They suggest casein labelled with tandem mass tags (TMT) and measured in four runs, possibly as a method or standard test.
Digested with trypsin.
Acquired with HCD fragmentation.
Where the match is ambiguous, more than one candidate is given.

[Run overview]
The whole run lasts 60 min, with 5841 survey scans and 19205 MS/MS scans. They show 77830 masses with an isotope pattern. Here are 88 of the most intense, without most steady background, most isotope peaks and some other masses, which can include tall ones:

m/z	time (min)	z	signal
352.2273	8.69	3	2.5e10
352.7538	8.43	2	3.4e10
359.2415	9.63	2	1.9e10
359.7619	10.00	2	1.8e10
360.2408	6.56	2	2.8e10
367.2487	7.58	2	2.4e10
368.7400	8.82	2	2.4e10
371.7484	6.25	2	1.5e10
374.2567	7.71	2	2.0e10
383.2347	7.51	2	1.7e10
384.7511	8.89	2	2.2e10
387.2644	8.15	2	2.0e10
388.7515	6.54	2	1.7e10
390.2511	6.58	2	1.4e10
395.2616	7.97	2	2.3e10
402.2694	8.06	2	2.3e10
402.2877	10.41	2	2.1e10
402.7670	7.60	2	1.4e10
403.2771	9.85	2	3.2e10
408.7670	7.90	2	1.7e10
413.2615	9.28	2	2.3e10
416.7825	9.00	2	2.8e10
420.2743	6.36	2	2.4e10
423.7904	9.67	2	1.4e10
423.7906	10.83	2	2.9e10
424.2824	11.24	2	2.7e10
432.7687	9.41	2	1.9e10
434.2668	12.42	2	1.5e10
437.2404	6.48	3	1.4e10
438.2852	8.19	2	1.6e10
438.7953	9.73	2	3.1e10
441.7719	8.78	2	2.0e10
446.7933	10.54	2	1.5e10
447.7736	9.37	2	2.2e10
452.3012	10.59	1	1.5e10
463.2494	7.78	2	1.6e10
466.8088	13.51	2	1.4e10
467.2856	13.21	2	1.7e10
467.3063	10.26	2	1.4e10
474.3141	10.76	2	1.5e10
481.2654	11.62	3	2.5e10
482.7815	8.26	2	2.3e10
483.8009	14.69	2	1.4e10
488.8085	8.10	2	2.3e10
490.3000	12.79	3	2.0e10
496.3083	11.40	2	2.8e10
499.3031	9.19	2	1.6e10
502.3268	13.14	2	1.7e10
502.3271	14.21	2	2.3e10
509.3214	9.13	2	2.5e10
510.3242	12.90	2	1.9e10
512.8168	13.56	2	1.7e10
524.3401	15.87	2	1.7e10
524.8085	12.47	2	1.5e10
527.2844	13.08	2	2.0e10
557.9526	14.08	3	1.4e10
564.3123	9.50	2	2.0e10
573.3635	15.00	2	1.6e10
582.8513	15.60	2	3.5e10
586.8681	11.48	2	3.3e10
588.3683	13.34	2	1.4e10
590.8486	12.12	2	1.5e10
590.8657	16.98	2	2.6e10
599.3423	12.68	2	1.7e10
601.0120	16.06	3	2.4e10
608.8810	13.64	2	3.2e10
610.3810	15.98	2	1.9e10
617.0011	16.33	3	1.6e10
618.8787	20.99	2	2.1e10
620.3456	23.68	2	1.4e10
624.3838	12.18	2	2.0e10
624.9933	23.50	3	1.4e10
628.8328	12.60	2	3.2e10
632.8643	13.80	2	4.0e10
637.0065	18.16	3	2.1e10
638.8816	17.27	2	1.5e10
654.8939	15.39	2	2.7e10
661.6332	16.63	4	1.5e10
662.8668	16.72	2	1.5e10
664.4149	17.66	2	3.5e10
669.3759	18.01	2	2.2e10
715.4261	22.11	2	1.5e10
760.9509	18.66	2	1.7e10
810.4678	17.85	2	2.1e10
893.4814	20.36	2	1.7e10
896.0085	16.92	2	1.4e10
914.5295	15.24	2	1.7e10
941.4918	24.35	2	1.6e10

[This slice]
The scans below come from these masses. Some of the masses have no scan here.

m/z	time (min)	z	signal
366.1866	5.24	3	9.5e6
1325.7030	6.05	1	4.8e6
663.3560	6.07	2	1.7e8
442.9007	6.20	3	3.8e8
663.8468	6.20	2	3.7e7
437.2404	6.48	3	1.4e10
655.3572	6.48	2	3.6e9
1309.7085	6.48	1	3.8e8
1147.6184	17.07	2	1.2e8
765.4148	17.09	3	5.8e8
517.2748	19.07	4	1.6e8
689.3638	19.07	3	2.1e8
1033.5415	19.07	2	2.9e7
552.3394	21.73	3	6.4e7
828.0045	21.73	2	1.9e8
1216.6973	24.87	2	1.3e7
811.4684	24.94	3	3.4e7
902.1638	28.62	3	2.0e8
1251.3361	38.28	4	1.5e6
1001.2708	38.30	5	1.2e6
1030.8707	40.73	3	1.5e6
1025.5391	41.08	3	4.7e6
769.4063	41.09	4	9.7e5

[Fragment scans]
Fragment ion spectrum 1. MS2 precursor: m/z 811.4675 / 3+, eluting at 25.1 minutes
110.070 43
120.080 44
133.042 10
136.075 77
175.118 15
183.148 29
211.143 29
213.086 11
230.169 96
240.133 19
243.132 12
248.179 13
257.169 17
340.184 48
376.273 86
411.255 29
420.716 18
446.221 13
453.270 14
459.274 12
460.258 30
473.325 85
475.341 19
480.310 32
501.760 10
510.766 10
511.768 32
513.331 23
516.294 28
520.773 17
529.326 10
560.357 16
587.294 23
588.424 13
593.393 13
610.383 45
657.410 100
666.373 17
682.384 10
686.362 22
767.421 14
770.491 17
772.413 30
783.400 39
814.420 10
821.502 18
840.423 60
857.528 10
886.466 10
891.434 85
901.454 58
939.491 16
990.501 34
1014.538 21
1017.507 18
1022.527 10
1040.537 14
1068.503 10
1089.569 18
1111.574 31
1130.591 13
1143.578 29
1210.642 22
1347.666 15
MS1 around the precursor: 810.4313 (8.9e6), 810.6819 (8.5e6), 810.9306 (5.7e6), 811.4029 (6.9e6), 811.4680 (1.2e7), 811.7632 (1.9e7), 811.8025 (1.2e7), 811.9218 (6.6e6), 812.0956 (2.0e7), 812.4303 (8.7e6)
Best match: (tmt)-ETPPEGVTAVPLEILPSPK(tmt)
P(correct): 0.99
Matched peaks: 230.169 (tag ion), 340.184 (PLE internal), 376.273 (y(1)+), 411.255 (ILPS internal), 453.270 (PLEI internal), 460.258 (b(2)+), 473.325 (y(2)+), 560.357 (y(3)+), 657.410 (y(4)+), 770.491 (y(5)+), 783.400 (b(5)+), 840.423 (b(6)+), 939.491 (b(7)+), 1022.527 (b(8)-H2O+), 1040.537 (b(8)+), 1111.574 (b(9)+), 1210.642 (b(10)+)

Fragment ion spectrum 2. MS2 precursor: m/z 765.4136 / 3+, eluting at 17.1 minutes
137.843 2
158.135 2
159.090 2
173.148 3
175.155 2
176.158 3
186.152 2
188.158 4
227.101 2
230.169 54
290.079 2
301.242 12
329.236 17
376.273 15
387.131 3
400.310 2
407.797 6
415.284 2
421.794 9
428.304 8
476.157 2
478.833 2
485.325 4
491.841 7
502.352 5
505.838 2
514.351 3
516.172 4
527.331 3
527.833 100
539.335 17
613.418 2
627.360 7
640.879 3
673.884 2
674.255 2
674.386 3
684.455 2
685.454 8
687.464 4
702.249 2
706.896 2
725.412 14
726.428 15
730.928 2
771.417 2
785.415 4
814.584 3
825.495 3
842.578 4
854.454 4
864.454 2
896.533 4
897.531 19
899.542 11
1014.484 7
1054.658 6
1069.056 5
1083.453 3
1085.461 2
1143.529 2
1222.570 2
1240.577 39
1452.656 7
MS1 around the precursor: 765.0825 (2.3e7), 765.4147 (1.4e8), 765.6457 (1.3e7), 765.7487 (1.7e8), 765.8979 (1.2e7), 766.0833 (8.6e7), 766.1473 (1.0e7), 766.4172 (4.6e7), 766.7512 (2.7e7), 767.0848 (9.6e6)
Best match: (tmt)-VVGK(tmt)PDPEC(cam)EWYK(tmt)
P(correct): 0.99
Matched peaks: 159.090 (immonium W), 227.101 (PE internal), 230.169 (tag ion), 290.079 (EC(cam) internal), 301.242 (a(1)+), 329.236 (b(1)+), 376.273 (y(1)+), 387.131 (PEC(cam) internal), 400.310 (a(2)+), 415.284 (GK(tmt) internal), 421.794 (b(4)++), 428.304 (b(2)+), 476.157 (C(cam)EW internal), 485.325 (b(3)+), 514.351 (VGK(tmt) internal), 516.172 (PEC(cam)E internal), 527.833 (b(6)++), 539.335 (y(2)+), 627.360 (GK(tmt)PD internal), 640.879 (b(8)++), 702.249 (PEC(cam)EW internal), 725.412 (y(3)+), 785.415 (b(10)++), 814.584 (a(4)+), 842.578 (b(4)+), 854.454 (y(4)+), 1014.484 (y(5)+), 1054.658 (b(6)+), 1143.529 (y(6)+), 1222.570 (y(7)-H2O+), 1240.577 (y(7)+), 1452.656 (y(9)+)

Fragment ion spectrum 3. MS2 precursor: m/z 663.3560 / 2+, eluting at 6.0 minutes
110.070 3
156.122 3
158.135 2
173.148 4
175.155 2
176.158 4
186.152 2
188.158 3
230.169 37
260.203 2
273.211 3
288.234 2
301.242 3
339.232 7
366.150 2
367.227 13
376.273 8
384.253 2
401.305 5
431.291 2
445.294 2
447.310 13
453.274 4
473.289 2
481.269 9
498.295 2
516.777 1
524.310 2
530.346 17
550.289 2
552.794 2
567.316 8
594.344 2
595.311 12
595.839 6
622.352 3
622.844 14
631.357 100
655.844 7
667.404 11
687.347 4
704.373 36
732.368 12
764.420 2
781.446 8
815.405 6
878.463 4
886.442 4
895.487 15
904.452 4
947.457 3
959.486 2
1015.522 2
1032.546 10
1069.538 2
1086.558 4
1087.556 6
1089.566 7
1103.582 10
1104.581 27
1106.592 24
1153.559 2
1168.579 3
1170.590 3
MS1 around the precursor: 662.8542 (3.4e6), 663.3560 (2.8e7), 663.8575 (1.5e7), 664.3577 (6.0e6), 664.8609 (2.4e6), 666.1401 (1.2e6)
Best match: (tmt)-HNNHM(ox)AK(tmt)
P(correct): 0.99
Matched peaks: 110.070 (immonium H), 230.169 (tag ion), 339.232 (a(1)+), 367.227 (b(1)+), 376.273 (y(1)+), 447.310 (y(2)+), 453.274 (a(2)+), 481.269 (b(2)+), 530.346 (y(3)-CH4SO+), 567.316 (a(3)+), 594.344 (y(3)+), 595.311 (b(3)+), 631.357 (parent-CH4SO++), 667.404 (y(4)-CH4SO+), 704.373 (a(4)+), 732.368 (b(4)+), 781.446 (y(5)-CH4SO+), 815.405 (b(5)-CH4SO+), 886.442 (b(6)-CH4SO+), 895.487 (y(6)-CH4SO+), 959.486 (y(6)+)

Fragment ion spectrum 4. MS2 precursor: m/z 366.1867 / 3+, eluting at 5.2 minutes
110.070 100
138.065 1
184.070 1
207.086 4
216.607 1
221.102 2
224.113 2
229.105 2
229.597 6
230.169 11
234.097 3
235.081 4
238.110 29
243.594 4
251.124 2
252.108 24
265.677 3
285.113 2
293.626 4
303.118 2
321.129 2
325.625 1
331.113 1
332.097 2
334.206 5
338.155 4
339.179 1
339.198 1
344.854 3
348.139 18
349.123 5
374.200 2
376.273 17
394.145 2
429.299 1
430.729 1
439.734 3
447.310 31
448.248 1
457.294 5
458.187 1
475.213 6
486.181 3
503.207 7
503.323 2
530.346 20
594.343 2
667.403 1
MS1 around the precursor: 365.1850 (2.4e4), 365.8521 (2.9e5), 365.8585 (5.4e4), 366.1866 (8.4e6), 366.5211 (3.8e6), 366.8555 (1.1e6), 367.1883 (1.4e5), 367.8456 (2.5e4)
Compared with scan 3, this peptide measures about 229.16 Da lighter. Shared peaks include scan 3's y(1)+, y(2)+ and y(3)+. Moved by the same mass: scan 3's b(2)+ to 252.108, b(4)+ to 503.207.
Best match: HNNHM(ox)AK(tmt)
P(correct): 0.95
Matched peaks: 110.070 (immonium H), 224.113 (a(2)+), 230.169 (tag ion), 234.097 (b(2)-H2O+), 235.081 (b(2)-NH3+), 243.594 (b(4)-NH3++), 252.108 (b(2)+), 325.625 (b(5)++), 338.155 (a(3)+), 344.854 (parent-CH4SO+++), 348.139 (b(3)-H2O+), 349.123 (b(3)-NH3+), 376.273 (y(1)+), 429.299 (y(2)-H2O+), 447.310 (y(2)+), 475.213 (a(4)+), 486.181 (b(4)-NH3+), 503.207 (b(4)+), 530.346 (y(3)-CH4SO+), 594.343 (y(3)+), 667.403 (y(4)-CH4SO+)

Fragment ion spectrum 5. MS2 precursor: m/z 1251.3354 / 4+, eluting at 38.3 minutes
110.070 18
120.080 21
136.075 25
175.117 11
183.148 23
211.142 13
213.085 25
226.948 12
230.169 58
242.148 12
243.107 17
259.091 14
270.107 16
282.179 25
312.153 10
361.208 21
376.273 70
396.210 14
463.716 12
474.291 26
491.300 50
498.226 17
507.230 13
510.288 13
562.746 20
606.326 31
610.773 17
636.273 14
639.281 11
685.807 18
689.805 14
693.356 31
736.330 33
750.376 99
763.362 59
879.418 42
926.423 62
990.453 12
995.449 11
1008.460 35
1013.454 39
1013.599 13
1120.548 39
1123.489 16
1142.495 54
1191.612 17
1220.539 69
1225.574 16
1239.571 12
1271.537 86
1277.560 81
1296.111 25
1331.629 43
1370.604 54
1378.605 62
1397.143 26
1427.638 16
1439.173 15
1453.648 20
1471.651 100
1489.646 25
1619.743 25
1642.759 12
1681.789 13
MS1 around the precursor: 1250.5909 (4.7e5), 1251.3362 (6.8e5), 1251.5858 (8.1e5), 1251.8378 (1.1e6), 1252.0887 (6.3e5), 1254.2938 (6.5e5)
Best match: (tmt)-MIC(cam)EYSEEVTPIAVEMTQHLAMTFNQVIQTGPDEEGSDDK(tmt) picked at isotope +1
P(correct): 0.98
Matched peaks: 110.070 (immonium H), 120.080 (immonium F), 136.075 (immonium Y), 183.148 (PI-CO internal), 211.142 (PI internal), 213.085 (PD internal), 230.169 (tag ion), 242.148 (IQ internal), 243.107 (NQ internal), 259.091 (EE internal), 270.107 (GPD internal), 282.179 (PIA internal), 361.208 (b(1)+), 376.273 (y(1)+), 474.291 (b(2)+), 491.300 (y(2)+), 510.288 (PIAVE internal), 606.326 (y(3)+), 610.773 (y(9)++), 639.281 (y(10)++), 689.805 (y(11)++), 693.356 (y(4)+), 750.376 (y(5)+), 763.362 (b(4)+), 879.418 (y(6)+), 926.423 (b(5)+), 990.453 (y(7)-H2O+), 995.449 (b(6)-H2O+), 1008.460 (y(7)+), 1013.454 (b(6)+), 1123.489 (y(8)+), 1142.495 (b(7)+), 1220.539 (y(9)+), 1239.571 (b(19)++), 1271.537 (b(8)+), 1277.560 (y(10)+), 1296.111 (b(20)++), 1331.629 (b(21)++), 1370.604 (b(9)+), 1378.605 (y(11)+), 1397.143 (b(22)++), 1439.173 (b(23)-NH3++), 1453.648 (b(10)-H2O+), 1471.651 (b(10)+), 1489.646 (y(12)-NH3+), 1619.743 (y(13)+), 1681.789 (b(12)+)

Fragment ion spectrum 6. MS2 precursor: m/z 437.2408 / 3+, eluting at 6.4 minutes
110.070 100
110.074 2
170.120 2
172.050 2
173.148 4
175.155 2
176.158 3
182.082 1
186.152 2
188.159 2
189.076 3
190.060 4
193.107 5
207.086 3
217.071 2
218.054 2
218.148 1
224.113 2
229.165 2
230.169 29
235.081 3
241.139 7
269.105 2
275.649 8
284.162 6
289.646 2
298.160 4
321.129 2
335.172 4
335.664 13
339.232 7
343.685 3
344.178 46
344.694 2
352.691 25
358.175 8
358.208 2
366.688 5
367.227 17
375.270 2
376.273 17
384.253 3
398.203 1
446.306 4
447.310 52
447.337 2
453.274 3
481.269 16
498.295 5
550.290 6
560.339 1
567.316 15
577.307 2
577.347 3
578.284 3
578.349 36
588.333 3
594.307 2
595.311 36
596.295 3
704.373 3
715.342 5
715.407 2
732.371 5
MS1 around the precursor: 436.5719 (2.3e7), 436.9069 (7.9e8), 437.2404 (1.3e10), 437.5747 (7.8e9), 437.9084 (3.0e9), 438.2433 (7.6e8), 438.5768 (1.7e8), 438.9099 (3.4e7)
Compared with scan 3, the neutral mass is about 16.00 Da lighter. The peaks in common include scan 3's b(1)+, b(2)+, b(3)+, b(4)+, y(1)+ and y(2)+. Moved by the same mass: scan 3's y(3)+ to 578.349.
Best match: (tmt)-HNNHMAK(tmt)
P(correct): 0.99
Matched peaks: 110.070 (immonium H), 230.169 (tag ion), 241.139 (b(2)++), 269.105 (HM internal), 289.646 (b(3)-NH3++), 298.160 (b(3)++), 339.232 (a(1)+), 358.175 (b(4)-NH3++), 358.208 (y(4)++), 366.688 (b(4)++), 367.227 (b(1)+), 376.273 (y(1)+), 447.310 (y(2)+), 453.274 (a(2)+), 481.269 (b(2)+), 560.339 (y(3)-H2O+), 567.316 (a(3)+), 578.284 (b(3)-NH3+), 578.349 (y(3)+), 595.311 (b(3)+), 704.373 (a(4)+), 715.342 (b(4)-NH3+), 715.407 (y(4)+), 732.371 (b(4)+)

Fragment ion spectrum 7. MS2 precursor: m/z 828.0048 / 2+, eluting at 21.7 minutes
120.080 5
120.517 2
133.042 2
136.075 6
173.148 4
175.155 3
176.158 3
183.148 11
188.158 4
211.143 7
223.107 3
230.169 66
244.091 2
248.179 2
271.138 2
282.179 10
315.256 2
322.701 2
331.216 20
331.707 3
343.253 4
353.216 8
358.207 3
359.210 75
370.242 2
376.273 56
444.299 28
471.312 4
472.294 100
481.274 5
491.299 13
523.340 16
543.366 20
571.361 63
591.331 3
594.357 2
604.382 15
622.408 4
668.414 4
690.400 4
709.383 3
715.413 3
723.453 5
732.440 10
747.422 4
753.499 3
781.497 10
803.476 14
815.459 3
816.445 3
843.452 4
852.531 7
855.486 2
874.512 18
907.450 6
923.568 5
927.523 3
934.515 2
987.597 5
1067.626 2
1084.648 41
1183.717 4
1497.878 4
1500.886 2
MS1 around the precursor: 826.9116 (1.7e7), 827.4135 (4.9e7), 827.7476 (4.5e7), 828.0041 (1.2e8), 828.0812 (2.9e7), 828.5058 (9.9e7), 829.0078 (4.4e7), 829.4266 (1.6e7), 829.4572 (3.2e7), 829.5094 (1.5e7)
Best match: (tmt)-ELVPIAAQLDK(tmt)
P(correct): 0.99
Matched peaks: 183.148 (PI-CO internal), 211.143 (PI internal), 230.169 (tag ion), 271.138 (AAQ internal), 282.179 (PIA internal), 331.216 (a(1)+), 353.216 (PIAA internal), 359.210 (b(1)+), 376.273 (y(1)+), 444.299 (a(2)+), 472.294 (b(2)+), 481.274 (PIAAQ internal), 491.299 (y(2)+), 543.366 (a(3)+), 571.361 (b(3)+), 594.357 (PIAAQL internal), 604.382 (y(3)+), 668.414 (b(4)+), 715.413 (y(4)-NH3+), 732.440 (y(4)+), 753.499 (a(5)+), 781.497 (b(5)+), 803.476 (y(5)+), 852.531 (b(6)+), 874.512 (y(6)+), 923.568 (b(7)+), 987.597 (y(7)+), 1067.626 (y(8)-NH3+), 1084.648 (y(8)+), 1183.717 (y(9)+)

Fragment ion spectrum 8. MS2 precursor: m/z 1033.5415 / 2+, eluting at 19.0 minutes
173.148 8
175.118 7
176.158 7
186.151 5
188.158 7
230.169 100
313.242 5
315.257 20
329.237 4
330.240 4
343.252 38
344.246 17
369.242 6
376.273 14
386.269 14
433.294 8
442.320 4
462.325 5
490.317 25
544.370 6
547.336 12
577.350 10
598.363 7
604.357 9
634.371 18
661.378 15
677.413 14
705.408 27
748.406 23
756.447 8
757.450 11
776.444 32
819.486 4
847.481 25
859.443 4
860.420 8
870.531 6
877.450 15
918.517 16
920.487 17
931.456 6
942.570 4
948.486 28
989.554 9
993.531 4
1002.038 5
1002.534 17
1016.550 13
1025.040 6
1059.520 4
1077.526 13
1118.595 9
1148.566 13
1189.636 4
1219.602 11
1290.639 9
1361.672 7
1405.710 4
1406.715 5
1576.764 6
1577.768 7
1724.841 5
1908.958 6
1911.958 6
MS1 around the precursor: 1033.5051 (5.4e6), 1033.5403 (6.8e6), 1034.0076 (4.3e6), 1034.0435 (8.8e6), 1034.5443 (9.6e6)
Best match: (tmt)-LFSGAAAAAEAESGGGGGK(tmt)
P(correct): 0.99
Matched peaks: 230.169 (tag ion), 315.257 (a(1)+), 343.252 (b(1)+), 376.273 (y(1)+), 433.294 (y(2)+), 462.325 (a(2)+), 490.317 (b(2)+), 547.336 (y(4)+), 577.350 (b(3)+), 604.357 (y(5)+), 634.371 (b(4)+), 661.378 (y(6)+), 677.413 (a(5)+), 705.408 (b(5)+), 748.406 (y(7)+), 776.444 (b(6)+), 819.486 (a(7)+), 847.481 (b(7)+), 859.443 (y(8)-H2O+), 860.420 (y(8)-NH3+), 877.450 (y(8)+), 918.517 (b(8)+), 931.456 (y(9)-NH3+), 948.486 (y(9)+), 989.554 (b(9)+), 1059.520 (y(10)-H2O+), 1077.526 (y(10)+), 1118.595 (b(10)+), 1148.566 (y(11)+), 1189.636 (b(11)+), 1219.602 (y(12)+), 1290.639 (y(13)+), 1361.672 (y(14)+), 1405.710 (b(13)+), 1406.715 (b(13)+ M+1), 1576.764 (b(16)+), 1577.768 (b(16)+ M+1)

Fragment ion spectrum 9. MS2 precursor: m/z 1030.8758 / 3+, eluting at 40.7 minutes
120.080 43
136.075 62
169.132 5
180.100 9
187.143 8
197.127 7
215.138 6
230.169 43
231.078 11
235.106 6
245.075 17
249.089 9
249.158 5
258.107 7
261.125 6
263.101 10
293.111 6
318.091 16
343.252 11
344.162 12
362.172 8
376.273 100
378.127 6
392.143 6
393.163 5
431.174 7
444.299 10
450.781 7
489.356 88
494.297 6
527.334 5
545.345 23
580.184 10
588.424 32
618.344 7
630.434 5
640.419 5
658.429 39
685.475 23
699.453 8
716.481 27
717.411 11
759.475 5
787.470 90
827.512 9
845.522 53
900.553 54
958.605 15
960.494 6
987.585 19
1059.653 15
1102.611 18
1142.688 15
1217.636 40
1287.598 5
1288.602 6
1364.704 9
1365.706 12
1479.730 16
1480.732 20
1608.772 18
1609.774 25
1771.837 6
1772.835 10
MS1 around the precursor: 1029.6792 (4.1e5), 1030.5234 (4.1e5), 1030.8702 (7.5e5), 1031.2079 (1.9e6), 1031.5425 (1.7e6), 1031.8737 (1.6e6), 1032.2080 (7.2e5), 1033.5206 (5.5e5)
Best match: (tmt)-LTTIELSDDFDEYIM(ox)TIEQVIK(tmt)
P(correct): 0.99
Matched peaks: 120.080 (immonium F), 136.075 (immonium Y), 187.143 (TI-CO internal), 197.127 (TI-H2O internal), 215.138 (TI internal), 230.169 (tag ion), 231.078 (M(ox)T-H2O internal), 235.106 (DF-CO internal), 245.075 (DE internal), 249.089 (M(ox)T internal), 258.107 (EQ internal), 261.125 (IM(ox) internal), 263.101 (DF internal), 293.111 (EY internal), 318.091 (SDD internal), 343.252 (b(1)+), 344.162 (IM(ox)T-H2O internal), 362.172 (IM(ox)T internal), 376.273 (y(1)+), 378.127 (DDF internal), 392.143 (FDE internal), 431.174 (LSDD internal), 444.299 (b(2)+), 489.356 (y(2)+), 527.334 (b(3)-H2O+), 545.345 (b(3)+), 588.424 (y(3)+), 630.434 (a(4)+), 640.419 (b(4)-H2O+), 658.429 (b(4)+), 699.453 (y(4)-NH3+), 716.481 (y(4)+), 759.475 (a(5)+), 787.470 (b(5)+), 827.512 (y(5)-H2O+), 845.522 (y(5)+), 900.553 (b(6)+), 958.605 (y(6)+), 987.585 (b(7)+), 1059.653 (y(7)+), 1102.611 (b(8)+), 1142.688 (y(8)-CH4SO+), 1217.636 (b(9)+), 1364.704 (b(10)+), 1365.706 (b(10)+ M+1), 1479.730 (b(11)+), 1480.732 (b(11)+ M+1), 1608.772 (b(12)+), 1609.774 (b(12)+ M+1), 1771.837 (b(13)+), 1772.835 (b(13)+ M+1)
Likely interfering peptide: (tmt)-TVGMVAGDEESYEVFADLFDPVIK(tmt)/3 at m/z 1030.52, with 618.344 (b(4)+), 685.475 (y(4)+), 717.411 (b(5)+), 960.494 (b(8)+)

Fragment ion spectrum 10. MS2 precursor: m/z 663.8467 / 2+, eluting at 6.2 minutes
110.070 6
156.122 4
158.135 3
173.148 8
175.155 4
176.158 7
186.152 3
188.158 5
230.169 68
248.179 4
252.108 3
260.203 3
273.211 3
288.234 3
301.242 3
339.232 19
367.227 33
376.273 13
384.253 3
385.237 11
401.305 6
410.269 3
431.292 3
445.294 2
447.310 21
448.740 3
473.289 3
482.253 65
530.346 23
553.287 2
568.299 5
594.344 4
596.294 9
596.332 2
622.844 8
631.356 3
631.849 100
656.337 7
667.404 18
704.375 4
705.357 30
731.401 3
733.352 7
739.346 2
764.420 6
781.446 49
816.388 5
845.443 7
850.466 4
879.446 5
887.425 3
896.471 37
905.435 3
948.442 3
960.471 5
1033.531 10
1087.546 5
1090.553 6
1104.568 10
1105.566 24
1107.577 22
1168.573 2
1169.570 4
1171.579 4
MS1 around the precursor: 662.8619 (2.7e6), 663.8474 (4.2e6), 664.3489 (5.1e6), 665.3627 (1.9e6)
Compared with scan 3, this peptide measures about 0.98 Da heavier. The peaks in common include that scan's b(1)+, y(1)+, y(2)+ and y(3)+. Shifted by that mass: scan 3's b(2)+ to 482.253, b(3)+ to 596.294, b(4)+ to 733.352, y(6)+ to 960.471.
Best match: (tmt)-HN(deam)NHM(ox)AK(tmt)
P(correct): 0.99
Matched peaks: 110.070 (immonium H), 230.169 (tag ion), 339.232 (a(1)+), 367.227 (b(1)+), 376.273 (y(1)+), 447.310 (y(2)+), 482.253 (b(2)+), 530.346 (y(3)-CH4SO+), 568.299 (a(3)+), 594.344 (y(3)+), 596.294 (b(3)+), 631.849 (parent-CH4SO++), 667.404 (y(4)-CH4SO+), 705.357 (a(4)+), 731.401 (y(4)+), 733.352 (b(4)+), 781.446 (y(5)-CH4SO+), 816.388 (b(5)-CH4SO+), 845.443 (y(5)+), 887.425 (b(6)-CH4SO+), 896.471 (y(6)-CH4SO+), 960.471 (y(6)+)

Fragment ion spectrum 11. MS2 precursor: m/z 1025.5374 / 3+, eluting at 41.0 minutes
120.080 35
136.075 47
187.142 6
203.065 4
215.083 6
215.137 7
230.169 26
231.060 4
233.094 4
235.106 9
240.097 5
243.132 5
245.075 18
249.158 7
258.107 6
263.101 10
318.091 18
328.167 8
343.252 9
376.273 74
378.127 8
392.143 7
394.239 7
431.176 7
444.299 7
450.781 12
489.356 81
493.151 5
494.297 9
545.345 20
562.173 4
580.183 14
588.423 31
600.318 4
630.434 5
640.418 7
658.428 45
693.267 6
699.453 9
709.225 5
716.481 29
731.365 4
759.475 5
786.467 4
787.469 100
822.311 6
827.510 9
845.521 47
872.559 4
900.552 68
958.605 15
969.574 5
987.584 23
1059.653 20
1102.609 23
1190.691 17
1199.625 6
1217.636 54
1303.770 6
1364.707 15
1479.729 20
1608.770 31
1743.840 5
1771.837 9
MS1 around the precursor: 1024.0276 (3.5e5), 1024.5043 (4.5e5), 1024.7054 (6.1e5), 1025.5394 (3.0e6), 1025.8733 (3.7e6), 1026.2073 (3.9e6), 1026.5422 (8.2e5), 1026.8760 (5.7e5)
Against scan 9, the neutral mass is about 16.02 Da lighter. Shared peaks include that scan's b(13)+, y(1)+, y(2)+, y(3)+, y(4)+, y(5)+, y(6)+ and y(7)+.
Best match: (tmt)-LTTIELSDDFDEYIMTIEQVIK(tmt)
P(correct): 0.99
Matched peaks: 120.080 (immonium F), 136.075 (immonium Y), 187.142 (TI-CO internal), 203.065 (SD internal), 215.083 (MT-H2O internal), 215.137 (TI internal), 230.169 (tag ion), 231.060 (DD internal), 233.094 (MT internal), 235.106 (DF-CO internal), 240.097 (EQ-H2O internal), 243.132 (IE internal), 245.075 (DE internal), 258.107 (EQ internal), 263.101 (DF internal), 318.091 (SDD internal), 343.252 (b(1)+), 376.273 (y(1)+), 378.127 (DDF internal), 392.143 (FDE internal), 431.176 (LSDD internal), 444.299 (b(2)+), 489.356 (y(2)+), 493.151 (DDFD internal), 545.345 (b(3)+), 588.423 (y(3)+), 630.434 (a(4)+), 640.418 (b(4)-H2O+), 658.428 (b(4)+), 699.453 (y(4)-NH3+), 716.481 (y(4)+), 759.475 (a(5)+), 787.469 (b(5)+), 827.510 (y(5)-H2O+), 845.521 (y(5)+), 872.559 (a(6)+), 900.552 (b(6)+), 958.605 (y(6)+), 969.574 (b(7)-H2O+), 987.584 (b(7)+), 1059.653 (y(7)+), 1102.609 (b(8)+), 1190.691 (y(8)+), 1199.625 (b(9)-H2O+), 1217.636 (b(9)+), 1303.770 (y(9)+), 1364.707 (b(10)+), 1479.729 (b(11)+), 1608.770 (b(12)+), 1743.840 (a(13)+), 1771.837 (b(13)+)

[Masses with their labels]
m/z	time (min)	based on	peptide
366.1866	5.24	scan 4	HNNHM(ox)AK(tmt)
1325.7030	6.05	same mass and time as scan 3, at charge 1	(tmt)-HNNHM(ox)AK(tmt)
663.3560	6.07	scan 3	(tmt)-HNNHM(ox)AK(tmt)
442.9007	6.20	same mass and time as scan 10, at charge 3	(tmt)-HN(deam)NHM(ox)AK(tmt)
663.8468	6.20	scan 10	(tmt)-HN(deam)NHM(ox)AK(tmt)
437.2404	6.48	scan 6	(tmt)-HNNHMAK(tmt)
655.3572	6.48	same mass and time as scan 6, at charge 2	(tmt)-HNNHMAK(tmt)
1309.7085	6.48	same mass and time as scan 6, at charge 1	(tmt)-HNNHMAK(tmt)
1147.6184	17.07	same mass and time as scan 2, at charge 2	(tmt)-VVGK(tmt)PDPEC(cam)EWYK(tmt)
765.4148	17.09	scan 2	(tmt)-VVGK(tmt)PDPEC(cam)EWYK(tmt)
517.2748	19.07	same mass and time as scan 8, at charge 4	(tmt)-LFSGAAAAAEAESGGGGGK(tmt)
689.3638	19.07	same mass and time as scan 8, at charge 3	(tmt)-LFSGAAAAAEAESGGGGGK(tmt)
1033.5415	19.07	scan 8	(tmt)-LFSGAAAAAEAESGGGGGK(tmt)
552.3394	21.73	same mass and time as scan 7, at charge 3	(tmt)-ELVPIAAQLDK(tmt)
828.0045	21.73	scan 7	(tmt)-ELVPIAAQLDK(tmt)
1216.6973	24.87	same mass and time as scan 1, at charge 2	(tmt)-ETPPEGVTAVPLEILPSPK(tmt)
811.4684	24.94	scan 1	(tmt)-ETPPEGVTAVPLEILPSPK(tmt)
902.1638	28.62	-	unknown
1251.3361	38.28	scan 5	(tmt)-MIC(cam)EYSEEVTPIAVEMTQHLAMTFNQVIQTGPDEEGSDDK(tmt) picked at isotope +1
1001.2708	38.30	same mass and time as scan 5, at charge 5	(tmt)-MIC(cam)EYSEEVTPIAVEMTQHLAMTFNQVIQTGPDEEGSDDK(tmt) picked at isotope +1
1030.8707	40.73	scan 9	(tmt)-LTTIELSDDFDEYIM(ox)TIEQVIK(tmt)
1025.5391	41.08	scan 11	(tmt)-LTTIELSDDFDEYIMTIEQVIK(tmt)
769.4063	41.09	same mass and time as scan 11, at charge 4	(tmt)-LTTIELSDDFDEYIMTIEQVIK(tmt)